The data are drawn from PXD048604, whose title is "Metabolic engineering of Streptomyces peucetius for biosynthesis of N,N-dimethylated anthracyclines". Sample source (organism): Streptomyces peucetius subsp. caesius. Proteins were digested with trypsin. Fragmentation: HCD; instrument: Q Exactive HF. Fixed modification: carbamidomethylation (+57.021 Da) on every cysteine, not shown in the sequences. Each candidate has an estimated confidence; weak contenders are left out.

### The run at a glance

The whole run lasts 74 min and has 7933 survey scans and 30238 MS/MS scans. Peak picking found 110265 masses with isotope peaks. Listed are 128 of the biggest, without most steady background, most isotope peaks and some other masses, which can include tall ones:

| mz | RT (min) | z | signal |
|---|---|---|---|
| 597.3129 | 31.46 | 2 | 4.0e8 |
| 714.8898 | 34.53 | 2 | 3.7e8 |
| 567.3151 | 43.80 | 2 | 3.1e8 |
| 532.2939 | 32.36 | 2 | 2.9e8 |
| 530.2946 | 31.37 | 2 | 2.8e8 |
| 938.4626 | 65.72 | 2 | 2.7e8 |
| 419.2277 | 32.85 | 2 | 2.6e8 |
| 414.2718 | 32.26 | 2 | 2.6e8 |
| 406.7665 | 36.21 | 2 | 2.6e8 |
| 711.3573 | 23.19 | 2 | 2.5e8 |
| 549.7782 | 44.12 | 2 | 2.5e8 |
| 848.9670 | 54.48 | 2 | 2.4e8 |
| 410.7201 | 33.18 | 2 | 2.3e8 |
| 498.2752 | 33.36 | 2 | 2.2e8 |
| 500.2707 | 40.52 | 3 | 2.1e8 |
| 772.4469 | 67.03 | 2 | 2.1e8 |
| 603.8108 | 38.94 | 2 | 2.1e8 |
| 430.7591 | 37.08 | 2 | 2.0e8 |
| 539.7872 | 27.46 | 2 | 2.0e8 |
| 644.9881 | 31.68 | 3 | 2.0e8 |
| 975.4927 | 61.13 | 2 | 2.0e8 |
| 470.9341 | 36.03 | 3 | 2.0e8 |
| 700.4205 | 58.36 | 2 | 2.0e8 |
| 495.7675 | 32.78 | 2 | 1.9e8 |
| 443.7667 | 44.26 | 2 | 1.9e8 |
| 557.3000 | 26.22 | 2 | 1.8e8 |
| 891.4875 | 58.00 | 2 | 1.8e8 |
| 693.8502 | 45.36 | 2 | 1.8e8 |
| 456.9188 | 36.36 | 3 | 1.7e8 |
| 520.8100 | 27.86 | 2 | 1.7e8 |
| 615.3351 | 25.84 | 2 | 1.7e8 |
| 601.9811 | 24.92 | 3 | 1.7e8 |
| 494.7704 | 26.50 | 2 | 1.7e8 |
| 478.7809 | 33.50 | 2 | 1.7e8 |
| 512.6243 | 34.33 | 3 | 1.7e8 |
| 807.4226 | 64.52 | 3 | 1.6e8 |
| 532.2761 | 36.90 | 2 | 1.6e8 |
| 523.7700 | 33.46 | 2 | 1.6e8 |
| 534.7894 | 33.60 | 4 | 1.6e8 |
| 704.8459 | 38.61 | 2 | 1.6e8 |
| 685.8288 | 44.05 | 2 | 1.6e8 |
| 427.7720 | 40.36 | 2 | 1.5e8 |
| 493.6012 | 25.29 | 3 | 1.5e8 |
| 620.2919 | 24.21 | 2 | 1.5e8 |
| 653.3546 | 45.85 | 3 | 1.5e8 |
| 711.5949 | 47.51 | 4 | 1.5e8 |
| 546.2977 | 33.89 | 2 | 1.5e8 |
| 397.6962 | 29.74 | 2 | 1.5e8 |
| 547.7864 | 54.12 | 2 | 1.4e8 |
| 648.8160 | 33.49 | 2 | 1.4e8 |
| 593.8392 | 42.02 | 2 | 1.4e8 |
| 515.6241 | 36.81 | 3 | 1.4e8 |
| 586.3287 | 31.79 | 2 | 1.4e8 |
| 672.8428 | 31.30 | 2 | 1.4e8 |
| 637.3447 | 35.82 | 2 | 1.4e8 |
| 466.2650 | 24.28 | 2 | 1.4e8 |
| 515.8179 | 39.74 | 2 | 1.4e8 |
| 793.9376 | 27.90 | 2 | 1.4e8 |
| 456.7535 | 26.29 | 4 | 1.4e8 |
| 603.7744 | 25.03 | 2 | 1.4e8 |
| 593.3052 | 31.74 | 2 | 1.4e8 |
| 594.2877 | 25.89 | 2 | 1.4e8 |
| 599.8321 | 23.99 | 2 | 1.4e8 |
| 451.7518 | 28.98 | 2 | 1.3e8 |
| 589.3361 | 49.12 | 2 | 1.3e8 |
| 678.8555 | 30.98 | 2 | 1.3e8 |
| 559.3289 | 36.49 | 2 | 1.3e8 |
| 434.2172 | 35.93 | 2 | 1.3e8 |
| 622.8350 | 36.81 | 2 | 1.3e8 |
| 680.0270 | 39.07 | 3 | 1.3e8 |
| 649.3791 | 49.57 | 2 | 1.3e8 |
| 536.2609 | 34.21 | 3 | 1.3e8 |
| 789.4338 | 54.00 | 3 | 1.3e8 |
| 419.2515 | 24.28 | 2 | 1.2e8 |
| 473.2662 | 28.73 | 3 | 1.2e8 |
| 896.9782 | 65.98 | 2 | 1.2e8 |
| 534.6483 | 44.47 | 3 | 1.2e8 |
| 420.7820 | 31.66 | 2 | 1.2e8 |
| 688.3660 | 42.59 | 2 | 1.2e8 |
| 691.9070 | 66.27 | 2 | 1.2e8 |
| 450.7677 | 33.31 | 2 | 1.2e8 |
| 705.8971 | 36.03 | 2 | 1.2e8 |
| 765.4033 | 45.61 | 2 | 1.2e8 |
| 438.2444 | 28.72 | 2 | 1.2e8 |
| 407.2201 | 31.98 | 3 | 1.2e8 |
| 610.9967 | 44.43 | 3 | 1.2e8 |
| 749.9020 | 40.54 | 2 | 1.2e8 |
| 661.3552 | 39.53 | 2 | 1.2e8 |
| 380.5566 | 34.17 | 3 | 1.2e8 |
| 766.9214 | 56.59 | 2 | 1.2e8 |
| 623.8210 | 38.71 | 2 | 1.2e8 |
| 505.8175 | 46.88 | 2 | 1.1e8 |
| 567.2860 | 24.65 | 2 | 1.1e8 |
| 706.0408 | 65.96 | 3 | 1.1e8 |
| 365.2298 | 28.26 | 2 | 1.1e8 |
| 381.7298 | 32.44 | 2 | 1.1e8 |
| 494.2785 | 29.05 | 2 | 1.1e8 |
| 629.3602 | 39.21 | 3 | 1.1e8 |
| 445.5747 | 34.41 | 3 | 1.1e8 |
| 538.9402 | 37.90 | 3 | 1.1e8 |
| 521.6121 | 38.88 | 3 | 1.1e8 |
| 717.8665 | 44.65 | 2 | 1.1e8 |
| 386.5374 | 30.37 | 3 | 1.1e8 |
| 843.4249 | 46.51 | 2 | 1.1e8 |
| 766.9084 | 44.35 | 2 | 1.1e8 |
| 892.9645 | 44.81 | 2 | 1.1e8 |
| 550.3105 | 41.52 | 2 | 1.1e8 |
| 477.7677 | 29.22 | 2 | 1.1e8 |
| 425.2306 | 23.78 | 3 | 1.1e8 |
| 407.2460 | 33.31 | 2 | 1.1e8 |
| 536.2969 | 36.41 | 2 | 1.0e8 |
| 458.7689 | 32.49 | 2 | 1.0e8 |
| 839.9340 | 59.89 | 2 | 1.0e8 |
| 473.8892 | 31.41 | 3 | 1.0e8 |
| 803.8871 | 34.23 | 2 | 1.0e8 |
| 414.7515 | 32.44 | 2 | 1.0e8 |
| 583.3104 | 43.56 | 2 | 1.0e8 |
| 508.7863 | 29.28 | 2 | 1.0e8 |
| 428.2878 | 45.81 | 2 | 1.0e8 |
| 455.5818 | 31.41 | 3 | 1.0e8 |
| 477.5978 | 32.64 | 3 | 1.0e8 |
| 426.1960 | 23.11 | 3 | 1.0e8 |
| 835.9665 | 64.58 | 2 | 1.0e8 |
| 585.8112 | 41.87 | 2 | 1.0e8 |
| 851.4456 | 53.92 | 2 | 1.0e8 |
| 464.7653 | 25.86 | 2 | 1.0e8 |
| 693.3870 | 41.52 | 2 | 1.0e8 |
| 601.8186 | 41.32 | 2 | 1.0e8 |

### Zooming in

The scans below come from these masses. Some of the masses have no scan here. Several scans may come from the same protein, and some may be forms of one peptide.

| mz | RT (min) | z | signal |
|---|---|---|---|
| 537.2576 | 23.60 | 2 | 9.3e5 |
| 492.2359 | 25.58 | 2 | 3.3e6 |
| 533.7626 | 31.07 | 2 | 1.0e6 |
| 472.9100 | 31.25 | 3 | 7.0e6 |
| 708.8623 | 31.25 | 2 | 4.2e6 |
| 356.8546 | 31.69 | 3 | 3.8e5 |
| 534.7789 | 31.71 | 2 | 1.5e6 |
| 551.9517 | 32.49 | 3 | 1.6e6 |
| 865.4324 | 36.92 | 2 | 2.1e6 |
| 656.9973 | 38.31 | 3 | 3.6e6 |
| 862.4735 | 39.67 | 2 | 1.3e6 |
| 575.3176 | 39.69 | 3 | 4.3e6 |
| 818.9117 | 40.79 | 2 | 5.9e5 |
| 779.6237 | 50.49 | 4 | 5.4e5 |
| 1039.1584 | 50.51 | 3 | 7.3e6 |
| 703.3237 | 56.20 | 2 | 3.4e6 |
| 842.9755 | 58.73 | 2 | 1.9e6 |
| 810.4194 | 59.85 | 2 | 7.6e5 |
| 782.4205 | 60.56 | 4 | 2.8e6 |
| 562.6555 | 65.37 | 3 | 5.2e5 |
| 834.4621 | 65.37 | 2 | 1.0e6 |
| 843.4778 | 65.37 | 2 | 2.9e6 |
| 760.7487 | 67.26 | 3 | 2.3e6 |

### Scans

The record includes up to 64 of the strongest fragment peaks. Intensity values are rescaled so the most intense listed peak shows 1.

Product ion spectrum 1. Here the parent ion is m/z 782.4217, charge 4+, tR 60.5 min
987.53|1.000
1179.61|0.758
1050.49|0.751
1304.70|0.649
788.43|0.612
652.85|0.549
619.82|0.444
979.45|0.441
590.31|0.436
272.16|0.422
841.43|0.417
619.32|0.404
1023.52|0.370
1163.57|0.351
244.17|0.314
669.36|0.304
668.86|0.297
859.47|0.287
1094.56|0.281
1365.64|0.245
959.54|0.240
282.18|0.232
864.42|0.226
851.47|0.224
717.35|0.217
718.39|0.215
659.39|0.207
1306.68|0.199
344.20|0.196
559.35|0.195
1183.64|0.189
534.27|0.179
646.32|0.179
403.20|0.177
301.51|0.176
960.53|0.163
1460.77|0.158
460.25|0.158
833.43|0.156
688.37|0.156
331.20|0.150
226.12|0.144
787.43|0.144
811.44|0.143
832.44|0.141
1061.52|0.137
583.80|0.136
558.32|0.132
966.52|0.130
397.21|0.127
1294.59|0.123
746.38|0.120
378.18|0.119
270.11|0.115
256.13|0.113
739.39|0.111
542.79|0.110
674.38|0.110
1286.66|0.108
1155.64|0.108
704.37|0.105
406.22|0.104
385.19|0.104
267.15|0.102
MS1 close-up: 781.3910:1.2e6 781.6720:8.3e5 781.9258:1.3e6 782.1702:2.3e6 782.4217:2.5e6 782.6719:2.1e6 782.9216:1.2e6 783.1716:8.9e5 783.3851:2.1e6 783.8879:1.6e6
Best candidate: unassigned

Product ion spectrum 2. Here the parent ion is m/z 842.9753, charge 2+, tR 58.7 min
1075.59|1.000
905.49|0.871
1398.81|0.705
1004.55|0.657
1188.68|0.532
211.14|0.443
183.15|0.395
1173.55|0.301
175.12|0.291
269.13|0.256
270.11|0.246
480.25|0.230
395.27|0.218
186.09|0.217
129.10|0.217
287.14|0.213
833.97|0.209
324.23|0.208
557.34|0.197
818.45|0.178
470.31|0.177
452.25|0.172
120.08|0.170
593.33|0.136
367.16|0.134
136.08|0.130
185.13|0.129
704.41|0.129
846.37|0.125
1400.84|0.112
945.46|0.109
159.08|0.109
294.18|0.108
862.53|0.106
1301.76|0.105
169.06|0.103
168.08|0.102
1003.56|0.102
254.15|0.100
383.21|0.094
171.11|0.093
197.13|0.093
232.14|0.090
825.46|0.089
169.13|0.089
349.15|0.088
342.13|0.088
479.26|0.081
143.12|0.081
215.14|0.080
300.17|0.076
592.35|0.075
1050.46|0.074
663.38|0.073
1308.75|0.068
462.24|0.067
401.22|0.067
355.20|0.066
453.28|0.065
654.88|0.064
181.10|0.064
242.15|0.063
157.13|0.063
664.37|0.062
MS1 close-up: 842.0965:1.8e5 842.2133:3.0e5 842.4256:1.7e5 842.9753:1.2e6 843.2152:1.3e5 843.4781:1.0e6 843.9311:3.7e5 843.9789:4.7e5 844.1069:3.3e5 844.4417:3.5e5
Best candidate: QGTPLLAVSNFSPVVR
Estimated confidence: almost certain
Fragment annotation: {"y1+": 175.12, "y4+": 470.31, "y5+": 557.34, "y6+": 704.41, "y7+": 818.45, "y8+": 905.49, "y9+": 1004.55, "y10+": 1075.59, "y11+": 1188.68, "y12+": 1301.76, "y13+": 1398.81, "b2+": 186.09, "b3+": 287.14, "y4-NH3+": 453.28, "b2-H2O+": 168.08, "b2-NH3+": 169.06, "b3-H2O+": 269.13, "b3-NH3+": 270.11, "b4-NH3+": 367.16, "b5-H2O+": 479.26, "b5-NH3+": 480.25, "b6-H2O+": 592.35, "b6-NH3+": 593.33, "b7-H2O+": 663.38, "b7-NH3+": 664.37, "parent-H2O++": 833.97, "internal-AV-CO": 143.12, "internal-LA-CO": 157.13, "internal-GT": 159.08, "internal-PV-CO": 169.13, "internal-AV": 171.11, "internal-PL-CO": 183.15, "internal-LA": 185.13, "internal-PV": 197.13, "internal-PL": 211.14, "internal-PLL": 324.23, "internal-SNF": 349.15, "internal-PLLA": 395.27, "Imm-F": 120.08}

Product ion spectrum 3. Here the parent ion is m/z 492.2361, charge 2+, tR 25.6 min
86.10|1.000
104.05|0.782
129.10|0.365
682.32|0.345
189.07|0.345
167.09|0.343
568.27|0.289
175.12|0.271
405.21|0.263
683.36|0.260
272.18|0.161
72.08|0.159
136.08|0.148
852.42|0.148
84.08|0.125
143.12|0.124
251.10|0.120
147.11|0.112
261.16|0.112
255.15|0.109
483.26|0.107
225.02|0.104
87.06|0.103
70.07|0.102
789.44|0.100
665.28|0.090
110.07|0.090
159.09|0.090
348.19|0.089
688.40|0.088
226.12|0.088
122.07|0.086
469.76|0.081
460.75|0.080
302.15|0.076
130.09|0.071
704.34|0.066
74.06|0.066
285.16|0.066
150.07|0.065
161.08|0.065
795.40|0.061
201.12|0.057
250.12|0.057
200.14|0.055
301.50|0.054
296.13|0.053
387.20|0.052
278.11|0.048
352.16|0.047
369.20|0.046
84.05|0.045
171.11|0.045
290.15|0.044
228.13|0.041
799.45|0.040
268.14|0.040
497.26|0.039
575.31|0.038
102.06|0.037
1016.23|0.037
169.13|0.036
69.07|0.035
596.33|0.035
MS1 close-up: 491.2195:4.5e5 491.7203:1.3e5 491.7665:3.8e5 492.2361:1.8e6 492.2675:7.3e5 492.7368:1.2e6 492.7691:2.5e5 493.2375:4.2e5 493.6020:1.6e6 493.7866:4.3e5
Best candidate: MGINYGSNK
Estimated confidence: almost certain
Fragment annotation: {"y1+": 147.11, "y2+": 261.16, "y3+": 348.19, "y4+": 405.21, "y5+": 568.27, "y6+": 682.32, "y7+": 795.40, "y8+": 852.42, "b2+": 189.07, "b3+": 302.15, "y1-H2O+": 129.10, "y1-NH3+": 130.09, "y4-H2O+": 387.20, "y6-NH3+": 665.28, "a2+": 161.08, "internal-GI-CO": 143.12, "internal-GI": 171.11, "internal-IN": 228.13, "internal-NY-CO": 250.12, "internal-NY": 278.11, "internal-GIN": 285.16, "Imm-K-NH3": 84.08, "Imm-L/I": 86.10, "Imm-N": 87.06, "Imm-M": 104.05, "Imm-Y": 136.08}

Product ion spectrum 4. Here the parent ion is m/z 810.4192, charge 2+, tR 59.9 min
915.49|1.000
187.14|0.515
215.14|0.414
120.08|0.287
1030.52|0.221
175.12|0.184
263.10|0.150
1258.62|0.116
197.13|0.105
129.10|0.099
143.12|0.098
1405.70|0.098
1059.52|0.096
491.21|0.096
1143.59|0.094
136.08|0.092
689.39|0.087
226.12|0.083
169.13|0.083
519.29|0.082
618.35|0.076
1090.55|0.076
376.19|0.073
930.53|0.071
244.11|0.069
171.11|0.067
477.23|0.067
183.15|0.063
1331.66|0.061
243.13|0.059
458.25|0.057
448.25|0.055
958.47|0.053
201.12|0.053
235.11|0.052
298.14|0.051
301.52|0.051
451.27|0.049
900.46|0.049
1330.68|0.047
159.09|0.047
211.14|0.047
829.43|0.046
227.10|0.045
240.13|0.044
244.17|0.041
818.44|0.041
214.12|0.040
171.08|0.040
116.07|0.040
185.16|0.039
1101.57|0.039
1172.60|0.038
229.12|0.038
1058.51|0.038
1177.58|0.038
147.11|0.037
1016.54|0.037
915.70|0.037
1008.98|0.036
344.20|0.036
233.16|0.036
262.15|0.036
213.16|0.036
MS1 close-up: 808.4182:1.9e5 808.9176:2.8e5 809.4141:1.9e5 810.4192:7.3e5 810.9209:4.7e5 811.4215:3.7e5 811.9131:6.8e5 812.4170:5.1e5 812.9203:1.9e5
Best candidate: TLFDLDPEAVASVSR
Estimated confidence: almost certain
Fragment annotation: {"y1+": 175.12, "y2+": 262.15, "y4+": 448.25, "y5+": 519.29, "y6+": 618.35, "y7+": 689.39, "y8+": 818.44, "y9+": 915.49, "y9++": 458.25, "y10+": 1030.52, "y11+": 1143.59, "y12+": 1258.62, "y13+": 1405.70, "b2+": 215.14, "b4+": 477.23, "b11+": 1172.60, "b2-H2O+": 197.13, "b3-H2O+": 344.20, "a2+": 187.14, "internal-AV-CO": 143.12, "internal-AV": 171.11, "internal-DL-CO": 201.12, "internal-PE": 227.10, "internal-DL": 229.12, "internal-FD-CO": 235.11, "internal-FD": 263.10, "internal-PEA": 298.14, "internal-LFD": 376.19, "internal-FDLD": 491.21, "Imm-F": 120.08}

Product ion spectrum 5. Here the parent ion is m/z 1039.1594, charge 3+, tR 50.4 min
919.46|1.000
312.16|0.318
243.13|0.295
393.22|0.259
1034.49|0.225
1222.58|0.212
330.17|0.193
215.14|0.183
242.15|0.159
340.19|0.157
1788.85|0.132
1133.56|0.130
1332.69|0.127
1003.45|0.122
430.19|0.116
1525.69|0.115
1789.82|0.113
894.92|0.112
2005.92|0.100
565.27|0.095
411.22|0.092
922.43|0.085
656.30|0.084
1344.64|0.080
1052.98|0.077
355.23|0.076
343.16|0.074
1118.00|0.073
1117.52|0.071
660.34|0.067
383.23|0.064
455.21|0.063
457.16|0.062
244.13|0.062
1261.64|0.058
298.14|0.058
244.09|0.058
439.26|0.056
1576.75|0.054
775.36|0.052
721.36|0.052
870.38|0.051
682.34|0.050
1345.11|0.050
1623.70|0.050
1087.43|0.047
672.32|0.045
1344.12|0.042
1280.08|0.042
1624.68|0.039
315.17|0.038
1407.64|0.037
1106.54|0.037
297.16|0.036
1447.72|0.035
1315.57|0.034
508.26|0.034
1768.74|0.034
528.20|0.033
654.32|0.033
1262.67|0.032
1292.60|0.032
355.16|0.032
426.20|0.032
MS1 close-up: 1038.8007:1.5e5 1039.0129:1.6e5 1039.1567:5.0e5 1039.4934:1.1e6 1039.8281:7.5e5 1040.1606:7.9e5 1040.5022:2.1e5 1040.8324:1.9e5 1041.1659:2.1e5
Best candidate: IESVGADPIEVGCPDEDAKVDPTGVGDAFR
Estimated confidence: almost certain
Fragment annotation: {"y3+": 393.22, "y4+": 508.26, "y5+": 565.27, "y7+": 721.36, "y9+": 919.46, "y10+": 1034.49, "y11+": 1133.56, "y13+": 1332.69, "y14+": 1447.72, "y15+": 1576.75, "y17+": 1788.85, "y17++": 894.92, "y19++": 1003.45, "y20++": 1052.98, "y23++": 1222.58, "y24++": 1280.08, "y26++": 1344.12, "b2+": 243.13, "b3+": 330.17, "b7+": 672.32, "b3-H2O+": 312.16, "b4-H2O+": 411.22, "b7-H2O+": 654.32, "a2+": 215.14, "internal-GAD": 244.09, "internal-SVG": 244.13, "internal-DAK": 315.17, "internal-PIE": 340.19, "internal-VGAD": 343.16, "internal-PIEV": 439.26, "internal-DPIE": 455.21, "internal-PDED": 457.16, "internal-PDEDA": 528.20}

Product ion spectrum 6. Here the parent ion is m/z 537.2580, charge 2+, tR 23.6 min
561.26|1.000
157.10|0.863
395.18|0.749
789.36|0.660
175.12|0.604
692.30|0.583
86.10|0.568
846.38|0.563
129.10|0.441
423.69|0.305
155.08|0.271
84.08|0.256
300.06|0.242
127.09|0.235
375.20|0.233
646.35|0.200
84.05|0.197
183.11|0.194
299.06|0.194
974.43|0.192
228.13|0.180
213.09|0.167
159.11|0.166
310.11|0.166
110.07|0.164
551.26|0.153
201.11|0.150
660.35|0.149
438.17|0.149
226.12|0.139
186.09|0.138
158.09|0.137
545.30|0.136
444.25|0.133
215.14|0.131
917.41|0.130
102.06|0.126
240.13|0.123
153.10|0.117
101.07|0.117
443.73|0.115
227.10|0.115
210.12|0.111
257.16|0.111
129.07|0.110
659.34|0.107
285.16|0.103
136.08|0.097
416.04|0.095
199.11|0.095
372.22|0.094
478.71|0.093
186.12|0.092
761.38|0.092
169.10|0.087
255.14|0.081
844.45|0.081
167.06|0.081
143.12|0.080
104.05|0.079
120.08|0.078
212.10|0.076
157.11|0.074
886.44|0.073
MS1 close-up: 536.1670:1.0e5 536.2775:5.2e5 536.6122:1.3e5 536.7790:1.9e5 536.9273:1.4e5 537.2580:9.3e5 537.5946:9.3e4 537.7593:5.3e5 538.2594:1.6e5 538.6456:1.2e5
Best candidate: VGAGPMGEAER
Estimated confidence: almost certain
Fragment annotation: {"y1+": 175.12, "y3+": 375.20, "y5+": 561.26, "y6+": 692.30, "y7+": 789.36, "y7++": 395.18, "y8+": 846.38, "y8++": 423.69, "y9+": 917.41, "y10+": 974.43, "b2+": 157.10, "b3+": 228.13, "b4+": 285.16, "y1-NH3+": 158.09, "y10-H2O++": 478.71, "b3-H2O+": 210.12, "a2+": 129.10, "a4+": 257.16, "internal-GA-CO": 101.07, "internal-GP-CO": 127.09, "internal-GA": 129.07, "internal-GP": 155.08, "internal-GAG": 186.09, "internal-AGP": 226.12, "Imm-E-H2O": 84.05, "Imm-E": 102.06, "Imm-M": 104.05}

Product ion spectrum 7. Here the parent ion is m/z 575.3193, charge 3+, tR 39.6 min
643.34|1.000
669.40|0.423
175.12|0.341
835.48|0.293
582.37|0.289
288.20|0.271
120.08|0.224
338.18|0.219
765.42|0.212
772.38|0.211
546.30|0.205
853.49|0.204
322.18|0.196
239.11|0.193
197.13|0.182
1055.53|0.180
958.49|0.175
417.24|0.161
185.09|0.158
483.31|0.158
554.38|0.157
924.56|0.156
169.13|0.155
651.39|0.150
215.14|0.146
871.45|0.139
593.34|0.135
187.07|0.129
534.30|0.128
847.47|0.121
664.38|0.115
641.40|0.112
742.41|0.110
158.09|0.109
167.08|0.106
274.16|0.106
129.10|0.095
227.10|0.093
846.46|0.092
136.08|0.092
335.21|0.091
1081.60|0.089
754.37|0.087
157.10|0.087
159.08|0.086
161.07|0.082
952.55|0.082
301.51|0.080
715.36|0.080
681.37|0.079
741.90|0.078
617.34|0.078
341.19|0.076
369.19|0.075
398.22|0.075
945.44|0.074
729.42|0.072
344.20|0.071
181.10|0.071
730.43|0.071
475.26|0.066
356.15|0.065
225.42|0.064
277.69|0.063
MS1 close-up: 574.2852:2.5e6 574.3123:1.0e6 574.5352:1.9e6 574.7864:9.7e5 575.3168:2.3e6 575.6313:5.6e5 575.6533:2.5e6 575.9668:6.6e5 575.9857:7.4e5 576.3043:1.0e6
Best candidate: LRVNVSPSVEPEELR
Estimated confidence: almost certain
Fragment annotation: {"y1+": 175.12, "y2+": 288.20, "y3+": 417.24, "y4+": 546.30, "y5+": 643.34, "y5++": 322.18, "y6+": 772.38, "y7+": 871.45, "y8+": 958.49, "y9+": 1055.53, "b4+": 483.31, "b5+": 582.37, "b6+": 669.40, "b6++": 335.21, "b8+": 853.49, "b9+": 952.55, "b10+": 1081.60, "y1-NH3+": 158.09, "y6-H2O+": 754.37, "b6-H2O+": 651.39, "b8-H2O+": 835.48, "a5+": 554.38, "a6+": 641.40, "a9+": 924.56, "internal-SP-CO": 157.10, "internal-SP-H2O": 167.08, "internal-SP": 185.09, "internal-EP": 227.10, "internal-EPE": 356.15}

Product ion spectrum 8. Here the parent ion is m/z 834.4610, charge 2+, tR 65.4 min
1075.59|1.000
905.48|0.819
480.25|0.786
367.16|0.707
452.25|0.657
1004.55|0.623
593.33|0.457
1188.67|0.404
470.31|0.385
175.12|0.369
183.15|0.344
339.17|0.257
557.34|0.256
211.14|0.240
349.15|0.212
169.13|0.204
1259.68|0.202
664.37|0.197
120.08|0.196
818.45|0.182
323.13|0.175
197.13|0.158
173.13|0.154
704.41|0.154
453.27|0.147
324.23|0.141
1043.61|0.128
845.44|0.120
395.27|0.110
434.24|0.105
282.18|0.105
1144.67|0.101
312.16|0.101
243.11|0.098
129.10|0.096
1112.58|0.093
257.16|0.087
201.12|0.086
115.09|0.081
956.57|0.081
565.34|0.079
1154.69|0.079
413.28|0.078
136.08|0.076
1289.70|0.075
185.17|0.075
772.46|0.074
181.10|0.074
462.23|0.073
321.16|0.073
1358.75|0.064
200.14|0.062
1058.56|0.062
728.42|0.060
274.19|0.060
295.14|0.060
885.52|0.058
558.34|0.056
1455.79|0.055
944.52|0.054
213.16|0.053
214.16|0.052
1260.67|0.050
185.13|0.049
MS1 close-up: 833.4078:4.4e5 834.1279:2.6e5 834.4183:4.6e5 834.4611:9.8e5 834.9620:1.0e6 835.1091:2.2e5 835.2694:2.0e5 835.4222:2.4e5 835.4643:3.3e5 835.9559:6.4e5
Against scan 2, this peptide measures about 17.03 Da lighter. The peaks in common include scan 2's y4+, y5+, y6+, y7+, y8+, y9+, y10+ and y11+.
Best candidate: (-17.03)-QGTPLLAVSNFSPVVR
Estimated confidence: almost certain
Fragment annotation: {"y1+": 175.12, "y2+": 274.19, "y4+": 470.31, "y5+": 557.34, "y6+": 704.41, "y7+": 818.45, "y8+": 905.48, "y9+": 1004.55, "y10+": 1075.59, "y11+": 1188.67, "b4+": 367.16, "b5+": 480.25, "b6+": 593.33, "b7+": 664.37, "y2-NH3+": 257.16, "y10-NH3+": 1058.56, "b4-H2O+": 349.15, "b5-H2O+": 462.23, "a4+": 339.17, "a5+": 452.25, "a6+": 565.34, "internal-PV-CO": 169.13, "internal-PL-CO": 183.15, "internal-LA": 185.13, "internal-PV": 197.13, "internal-PL": 211.14, "internal-PLL": 324.23, "internal-PLLA": 395.27, "Imm-F": 120.08}

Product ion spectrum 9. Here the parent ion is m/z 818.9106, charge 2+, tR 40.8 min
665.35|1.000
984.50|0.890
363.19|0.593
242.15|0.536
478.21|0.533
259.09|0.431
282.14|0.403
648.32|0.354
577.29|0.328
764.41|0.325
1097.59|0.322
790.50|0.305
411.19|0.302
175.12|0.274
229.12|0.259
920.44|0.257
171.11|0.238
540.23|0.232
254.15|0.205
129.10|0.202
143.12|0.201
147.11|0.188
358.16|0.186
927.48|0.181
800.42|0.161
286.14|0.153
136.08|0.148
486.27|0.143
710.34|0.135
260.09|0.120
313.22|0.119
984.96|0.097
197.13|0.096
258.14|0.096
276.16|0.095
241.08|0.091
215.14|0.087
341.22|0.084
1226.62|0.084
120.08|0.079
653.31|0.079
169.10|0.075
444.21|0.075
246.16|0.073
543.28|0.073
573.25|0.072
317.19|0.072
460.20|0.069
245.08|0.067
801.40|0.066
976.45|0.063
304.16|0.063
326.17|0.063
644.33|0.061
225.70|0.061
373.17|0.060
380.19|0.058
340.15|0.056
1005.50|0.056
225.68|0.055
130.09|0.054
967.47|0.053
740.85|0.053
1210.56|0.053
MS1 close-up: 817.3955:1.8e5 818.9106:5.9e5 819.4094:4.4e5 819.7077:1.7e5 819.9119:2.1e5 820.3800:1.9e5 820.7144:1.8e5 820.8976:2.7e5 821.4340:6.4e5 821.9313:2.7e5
Best candidate: (-17.03)-QAVEELGYVPNHAAR
Estimated confidence: almost certain
Fragment annotation: {"y1+": 175.12, "y2+": 246.16, "y3+": 317.19, "y6+": 665.35, "y7+": 764.41, "y8+": 927.48, "y9+": 984.50, "y10+": 1097.59, "y11+": 1226.62, "b3+": 282.14, "b4+": 411.19, "b5+": 540.23, "b6+": 653.31, "b7+": 710.34, "y6-NH3+": 648.32, "y9-NH3+": 967.47, "a3+": 254.15, "internal-AV-CO": 143.12, "internal-AV": 171.11, "internal-VP": 197.13, "internal-VE": 229.12, "internal-EE-H2O": 241.08, "internal-EE": 259.09, "internal-VEE-H2O": 340.15, "internal-VEE": 358.16, "Imm-Y": 136.08}

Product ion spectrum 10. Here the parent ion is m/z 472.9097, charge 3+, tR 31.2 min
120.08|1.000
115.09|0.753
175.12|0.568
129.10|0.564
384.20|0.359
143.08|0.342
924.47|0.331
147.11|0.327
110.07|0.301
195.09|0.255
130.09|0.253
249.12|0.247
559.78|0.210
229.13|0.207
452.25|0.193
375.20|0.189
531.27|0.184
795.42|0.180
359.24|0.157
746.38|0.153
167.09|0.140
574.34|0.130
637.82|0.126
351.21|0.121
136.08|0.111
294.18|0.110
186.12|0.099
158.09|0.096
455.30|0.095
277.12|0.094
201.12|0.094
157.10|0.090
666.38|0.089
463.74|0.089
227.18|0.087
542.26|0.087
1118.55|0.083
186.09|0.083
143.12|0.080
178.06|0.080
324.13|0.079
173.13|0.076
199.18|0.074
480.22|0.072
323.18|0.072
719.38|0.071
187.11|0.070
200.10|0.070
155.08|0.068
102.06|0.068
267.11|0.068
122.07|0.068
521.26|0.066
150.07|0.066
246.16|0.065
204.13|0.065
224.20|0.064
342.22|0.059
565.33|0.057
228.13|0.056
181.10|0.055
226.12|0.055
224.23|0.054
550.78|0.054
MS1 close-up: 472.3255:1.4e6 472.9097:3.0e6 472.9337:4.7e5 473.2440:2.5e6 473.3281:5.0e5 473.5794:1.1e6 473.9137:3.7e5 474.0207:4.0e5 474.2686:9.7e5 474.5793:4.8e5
Best candidate: AAGVGHEETLTGFK
Estimated confidence: almost certain
Fragment annotation: {"y1+": 147.11, "y2+": 294.18, "y3+": 351.21, "y4+": 452.25, "y5+": 565.33, "y6+": 666.38, "y7+": 795.42, "y8+": 924.47, "y9++": 531.27, "y10+": 1118.55, "y10++": 559.78, "y12++": 637.82, "b2+": 143.08, "b3+": 200.10, "y1-H2O+": 129.10, "y1-NH3+": 130.09, "y10-H2O++": 550.78, "a2+": 115.09, "internal-GV": 157.10, "internal-GH-CO": 167.09, "internal-GH": 195.09, "internal-AGV": 228.13, "internal-HE": 267.11, "internal-GHE": 324.13, "Imm-E": 102.06, "Imm-H": 110.07, "Imm-F": 120.08}

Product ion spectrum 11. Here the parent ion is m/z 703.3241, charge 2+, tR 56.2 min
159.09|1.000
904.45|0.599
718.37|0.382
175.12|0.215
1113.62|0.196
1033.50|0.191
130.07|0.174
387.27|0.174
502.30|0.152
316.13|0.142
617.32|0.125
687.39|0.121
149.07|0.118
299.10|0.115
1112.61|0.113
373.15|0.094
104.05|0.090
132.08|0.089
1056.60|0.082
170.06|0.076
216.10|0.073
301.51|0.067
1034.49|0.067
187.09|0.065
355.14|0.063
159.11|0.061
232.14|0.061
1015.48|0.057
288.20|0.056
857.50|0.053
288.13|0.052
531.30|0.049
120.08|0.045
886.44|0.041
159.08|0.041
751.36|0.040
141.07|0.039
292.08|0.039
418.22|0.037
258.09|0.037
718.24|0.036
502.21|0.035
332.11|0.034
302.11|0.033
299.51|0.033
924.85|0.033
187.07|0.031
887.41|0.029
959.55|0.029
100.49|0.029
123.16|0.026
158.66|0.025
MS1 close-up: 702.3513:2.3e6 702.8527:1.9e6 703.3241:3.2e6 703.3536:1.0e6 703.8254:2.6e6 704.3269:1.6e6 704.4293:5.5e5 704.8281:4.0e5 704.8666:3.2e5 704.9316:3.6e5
Best candidate: ADWEWTDDVLR
Estimated confidence: almost certain
Fragment annotation: {"y1+": 175.12, "y2+": 288.20, "y3+": 387.27, "y4+": 502.30, "y5+": 617.32, "y6+": 718.37, "y7+": 904.45, "y8+": 1033.50, "b2+": 187.07, "b3+": 373.15, "y7-H2O+": 886.44, "y7-NH3+": 887.41, "y8-H2O+": 1015.48, "b3-H2O+": 355.14, "a2+": 159.08, "internal-WT": 288.13, "internal-DW": 302.11, "internal-WE": 316.13, "internal-TDD": 332.11, "internal-WEW": 502.21, "Imm-W": 159.09}

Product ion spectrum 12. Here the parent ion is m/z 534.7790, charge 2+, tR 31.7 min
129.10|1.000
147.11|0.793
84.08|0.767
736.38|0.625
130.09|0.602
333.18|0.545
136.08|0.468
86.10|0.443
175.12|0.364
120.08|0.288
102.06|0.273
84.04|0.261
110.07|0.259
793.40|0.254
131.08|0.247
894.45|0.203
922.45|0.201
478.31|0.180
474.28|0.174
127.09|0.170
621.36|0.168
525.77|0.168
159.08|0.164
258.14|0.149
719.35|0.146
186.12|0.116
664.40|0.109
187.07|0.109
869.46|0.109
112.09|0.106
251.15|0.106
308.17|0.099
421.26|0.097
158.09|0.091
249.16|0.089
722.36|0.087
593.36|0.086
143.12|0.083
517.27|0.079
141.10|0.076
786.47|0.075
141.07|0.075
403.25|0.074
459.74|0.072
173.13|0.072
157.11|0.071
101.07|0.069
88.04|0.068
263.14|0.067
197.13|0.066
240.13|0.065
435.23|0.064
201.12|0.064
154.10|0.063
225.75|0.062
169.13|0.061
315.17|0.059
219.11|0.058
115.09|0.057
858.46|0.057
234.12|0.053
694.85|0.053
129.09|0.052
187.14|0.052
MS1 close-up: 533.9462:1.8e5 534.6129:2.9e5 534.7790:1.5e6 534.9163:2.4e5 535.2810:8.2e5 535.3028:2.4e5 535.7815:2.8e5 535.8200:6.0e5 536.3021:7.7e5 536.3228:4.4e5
Best candidate: RVFAFDGEK
Estimated confidence: almost certain
Fragment annotation: {"y1+": 147.11, "y3+": 333.18, "b3+": 403.25, "b4+": 474.28, "b5+": 621.36, "b6+": 736.38, "b7+": 793.40, "b8+": 922.45, "y1-H2O+": 129.10, "y1-NH3+": 130.09, "y2-H2O+": 258.14, "y3-H2O+": 315.17, "b6-NH3+": 719.35, "a5+": 593.36, "a8+": 894.45, "parent-H2O++": 525.77, "Imm-E-H2O": 84.04, "Imm-K-NH3": 84.08, "Imm-D": 88.04, "Imm-E": 102.06, "Imm-R-NH3": 112.09, "Imm-F": 120.08}

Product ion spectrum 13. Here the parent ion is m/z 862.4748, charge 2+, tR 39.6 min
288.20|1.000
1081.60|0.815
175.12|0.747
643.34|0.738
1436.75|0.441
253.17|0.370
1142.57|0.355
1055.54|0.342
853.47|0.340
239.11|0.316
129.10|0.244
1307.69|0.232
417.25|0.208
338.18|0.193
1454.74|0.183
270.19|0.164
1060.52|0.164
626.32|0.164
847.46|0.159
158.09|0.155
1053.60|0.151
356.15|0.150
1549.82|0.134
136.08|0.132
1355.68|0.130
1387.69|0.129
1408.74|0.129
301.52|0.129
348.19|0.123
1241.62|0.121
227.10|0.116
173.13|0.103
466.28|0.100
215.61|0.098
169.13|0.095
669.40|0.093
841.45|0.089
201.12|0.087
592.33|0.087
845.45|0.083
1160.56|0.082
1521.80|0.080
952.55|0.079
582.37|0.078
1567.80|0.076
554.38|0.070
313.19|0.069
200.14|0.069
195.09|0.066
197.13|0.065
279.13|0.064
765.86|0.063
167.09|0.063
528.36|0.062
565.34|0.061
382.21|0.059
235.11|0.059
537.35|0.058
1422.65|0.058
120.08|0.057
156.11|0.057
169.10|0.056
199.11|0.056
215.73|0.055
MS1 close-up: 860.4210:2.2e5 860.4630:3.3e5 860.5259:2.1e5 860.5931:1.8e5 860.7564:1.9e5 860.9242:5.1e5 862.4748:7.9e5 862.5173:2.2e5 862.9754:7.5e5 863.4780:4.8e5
The same neutral mass as scan 7, at another charge and at about the same time. The peaks in common include scan 7's b6+, b9+, b10+, y1+, y2+, y3+, y5+ and y9+.
Best candidate: LRVNVSPSVEPEELR
Estimated confidence: almost certain
Fragment annotation: {"y1+": 175.12, "y2+": 288.20, "y3+": 417.25, "y5+": 643.34, "y9+": 1055.54, "y10+": 1142.57, "y11+": 1241.62, "y12+": 1355.68, "y13+": 1454.74, "b2+": 270.19, "b5+": 582.37, "b6+": 669.40, "b9+": 952.55, "b10+": 1081.60, "b12+": 1307.69, "b13+": 1436.75, "b14+": 1549.82, "y1-NH3+": 158.09, "y5-NH3+": 626.32, "b2-NH3+": 253.17, "b4-NH3+": 466.28, "b5-NH3+": 565.34, "a5+": 554.38, "a10+": 1053.60, "a13+": 1408.74, "parent-H2O++": 853.47, "internal-EP-CO": 199.11, "internal-EP": 227.10, "internal-VNV": 313.19, "internal-EPE": 356.15}

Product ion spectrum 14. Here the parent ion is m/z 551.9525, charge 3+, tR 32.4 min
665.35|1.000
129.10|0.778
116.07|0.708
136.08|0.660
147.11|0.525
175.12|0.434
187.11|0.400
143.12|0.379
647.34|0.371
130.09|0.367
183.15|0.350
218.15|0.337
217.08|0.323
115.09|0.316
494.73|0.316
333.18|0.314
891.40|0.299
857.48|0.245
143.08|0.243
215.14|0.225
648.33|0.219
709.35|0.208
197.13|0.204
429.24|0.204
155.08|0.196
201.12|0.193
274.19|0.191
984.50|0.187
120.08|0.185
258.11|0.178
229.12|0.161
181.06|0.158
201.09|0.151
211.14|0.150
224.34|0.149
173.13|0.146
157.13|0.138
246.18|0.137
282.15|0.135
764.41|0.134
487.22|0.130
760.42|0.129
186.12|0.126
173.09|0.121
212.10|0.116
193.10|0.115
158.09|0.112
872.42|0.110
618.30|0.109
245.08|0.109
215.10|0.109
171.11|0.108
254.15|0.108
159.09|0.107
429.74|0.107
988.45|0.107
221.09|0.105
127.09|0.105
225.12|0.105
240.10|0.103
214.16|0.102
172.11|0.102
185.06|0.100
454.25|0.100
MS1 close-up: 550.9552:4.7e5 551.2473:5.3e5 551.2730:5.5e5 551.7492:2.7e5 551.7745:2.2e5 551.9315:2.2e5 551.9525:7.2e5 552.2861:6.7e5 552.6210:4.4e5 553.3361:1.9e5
Compared with scan 9, the neutral mass is about 17.03 Da heavier. Shared peaks include scan 9's y1+, y6+, y7+ and y9+.
Best candidate: QAVEELGYVPNHAAR
Estimated confidence: highly likely
Fragment annotation: {"y1+": 175.12, "y4+": 454.25, "y6+": 665.35, "y6++": 333.18, "y7+": 764.41, "y9+": 984.50, "y1-NH3+": 158.09, "b3-NH3+": 282.15, "b7-H2O+": 709.35, "b8-H2O+": 872.42, "a2+": 172.11, "Imm-Y": 136.08}

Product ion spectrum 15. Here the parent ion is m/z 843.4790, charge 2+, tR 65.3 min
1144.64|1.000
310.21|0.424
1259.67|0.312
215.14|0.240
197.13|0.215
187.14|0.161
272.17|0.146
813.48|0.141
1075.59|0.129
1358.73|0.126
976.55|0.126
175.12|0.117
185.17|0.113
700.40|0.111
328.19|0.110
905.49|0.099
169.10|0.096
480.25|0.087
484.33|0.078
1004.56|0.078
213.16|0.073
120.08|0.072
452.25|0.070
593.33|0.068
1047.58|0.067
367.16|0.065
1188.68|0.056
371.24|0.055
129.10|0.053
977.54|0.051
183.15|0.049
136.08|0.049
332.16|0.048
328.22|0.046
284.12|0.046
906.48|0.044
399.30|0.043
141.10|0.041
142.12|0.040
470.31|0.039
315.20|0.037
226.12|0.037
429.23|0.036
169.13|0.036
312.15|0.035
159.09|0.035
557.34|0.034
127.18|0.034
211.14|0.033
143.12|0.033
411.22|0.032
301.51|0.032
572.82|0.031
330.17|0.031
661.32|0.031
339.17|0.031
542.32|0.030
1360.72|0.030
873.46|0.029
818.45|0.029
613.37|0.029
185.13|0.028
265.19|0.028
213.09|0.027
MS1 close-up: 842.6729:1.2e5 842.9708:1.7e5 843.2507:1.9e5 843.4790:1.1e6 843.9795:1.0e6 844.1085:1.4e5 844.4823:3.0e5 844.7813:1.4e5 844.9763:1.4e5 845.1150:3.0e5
Best candidate: QGTPLLAVSNFSPVVR isolated at M+1
Estimated confidence: almost certain
Fragment annotation: {"y1+": 175.12, "y4+": 470.31, "y5+": 557.34, "y7+": 818.45, "y8+": 905.49, "y9+": 1004.56, "y10+": 1075.59, "y11+": 1188.68, "b4-NH3+": 367.16, "b5-NH3+": 480.25, "b6-NH3+": 593.33, "Imm-F": 120.08}

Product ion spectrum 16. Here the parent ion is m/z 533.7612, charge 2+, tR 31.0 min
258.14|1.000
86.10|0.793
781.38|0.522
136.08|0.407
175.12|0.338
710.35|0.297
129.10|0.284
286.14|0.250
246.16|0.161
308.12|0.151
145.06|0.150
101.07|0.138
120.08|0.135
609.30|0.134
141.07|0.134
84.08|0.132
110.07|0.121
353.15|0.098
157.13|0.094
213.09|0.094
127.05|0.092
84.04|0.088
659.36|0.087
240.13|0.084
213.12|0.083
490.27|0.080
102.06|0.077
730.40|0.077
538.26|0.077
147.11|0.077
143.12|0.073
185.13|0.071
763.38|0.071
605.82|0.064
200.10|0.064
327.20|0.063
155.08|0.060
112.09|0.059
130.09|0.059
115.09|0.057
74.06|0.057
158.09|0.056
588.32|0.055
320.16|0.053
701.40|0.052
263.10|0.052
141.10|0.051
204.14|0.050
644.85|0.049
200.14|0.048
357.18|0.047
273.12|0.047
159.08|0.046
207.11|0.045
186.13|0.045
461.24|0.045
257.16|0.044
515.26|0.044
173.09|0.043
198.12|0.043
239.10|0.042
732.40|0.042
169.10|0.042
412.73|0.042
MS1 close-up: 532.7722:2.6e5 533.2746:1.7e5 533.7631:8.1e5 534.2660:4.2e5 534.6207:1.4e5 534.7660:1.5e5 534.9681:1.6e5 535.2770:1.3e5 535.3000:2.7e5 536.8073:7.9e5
Best candidate: no peptide assigned

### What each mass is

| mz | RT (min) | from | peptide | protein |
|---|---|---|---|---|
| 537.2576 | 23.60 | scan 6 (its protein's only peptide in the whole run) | VGAGPMGEAER | rbpA (rests on one peptide) |
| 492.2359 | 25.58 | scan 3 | MGINYGSNK | - |
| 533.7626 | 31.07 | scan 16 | no label | - |
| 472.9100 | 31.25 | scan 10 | AAGVGHEETLTGFK | - |
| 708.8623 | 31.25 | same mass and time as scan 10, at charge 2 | AAGVGHEETLTGFK | - |
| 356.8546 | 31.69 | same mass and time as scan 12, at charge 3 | RVFAFDGEK | - |
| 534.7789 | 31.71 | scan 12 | RVFAFDGEK | - |
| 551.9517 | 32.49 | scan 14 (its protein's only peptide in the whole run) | QAVEELGYVPNHAAR | LacI family transcriptional regulator (A0ABY6IHV9) (rests on one peptide) |
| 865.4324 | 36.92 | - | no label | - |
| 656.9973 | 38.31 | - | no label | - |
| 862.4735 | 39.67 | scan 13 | LRVNVSPSVEPEELR | - |
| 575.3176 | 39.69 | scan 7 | LRVNVSPSVEPEELR | - |
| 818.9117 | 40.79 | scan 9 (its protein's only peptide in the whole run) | (-17.03)-QAVEELGYVPNHAAR | LacI family transcriptional regulator (A0ABY6IHV9) (rests on one peptide) |
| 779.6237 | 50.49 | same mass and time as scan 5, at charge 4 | IESVGADPIEVGCPDEDAKVDPTGVGDAFR | - |
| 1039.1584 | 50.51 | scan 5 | IESVGADPIEVGCPDEDAKVDPTGVGDAFR | - |
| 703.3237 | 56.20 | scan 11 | ADWEWTDDVLR | - |
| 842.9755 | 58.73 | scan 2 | QGTPLLAVSNFSPVVR | - |
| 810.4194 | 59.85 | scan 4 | TLFDLDPEAVASVSR | - |
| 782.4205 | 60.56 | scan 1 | no label | - |
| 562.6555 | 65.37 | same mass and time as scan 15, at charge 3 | QGTPLLAVSNFSPVVR isolated at M+1 | - |
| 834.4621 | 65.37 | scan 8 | (-17.03)-QGTPLLAVSNFSPVVR | - |
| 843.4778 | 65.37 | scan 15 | QGTPLLAVSNFSPVVR isolated at M+1 | - |
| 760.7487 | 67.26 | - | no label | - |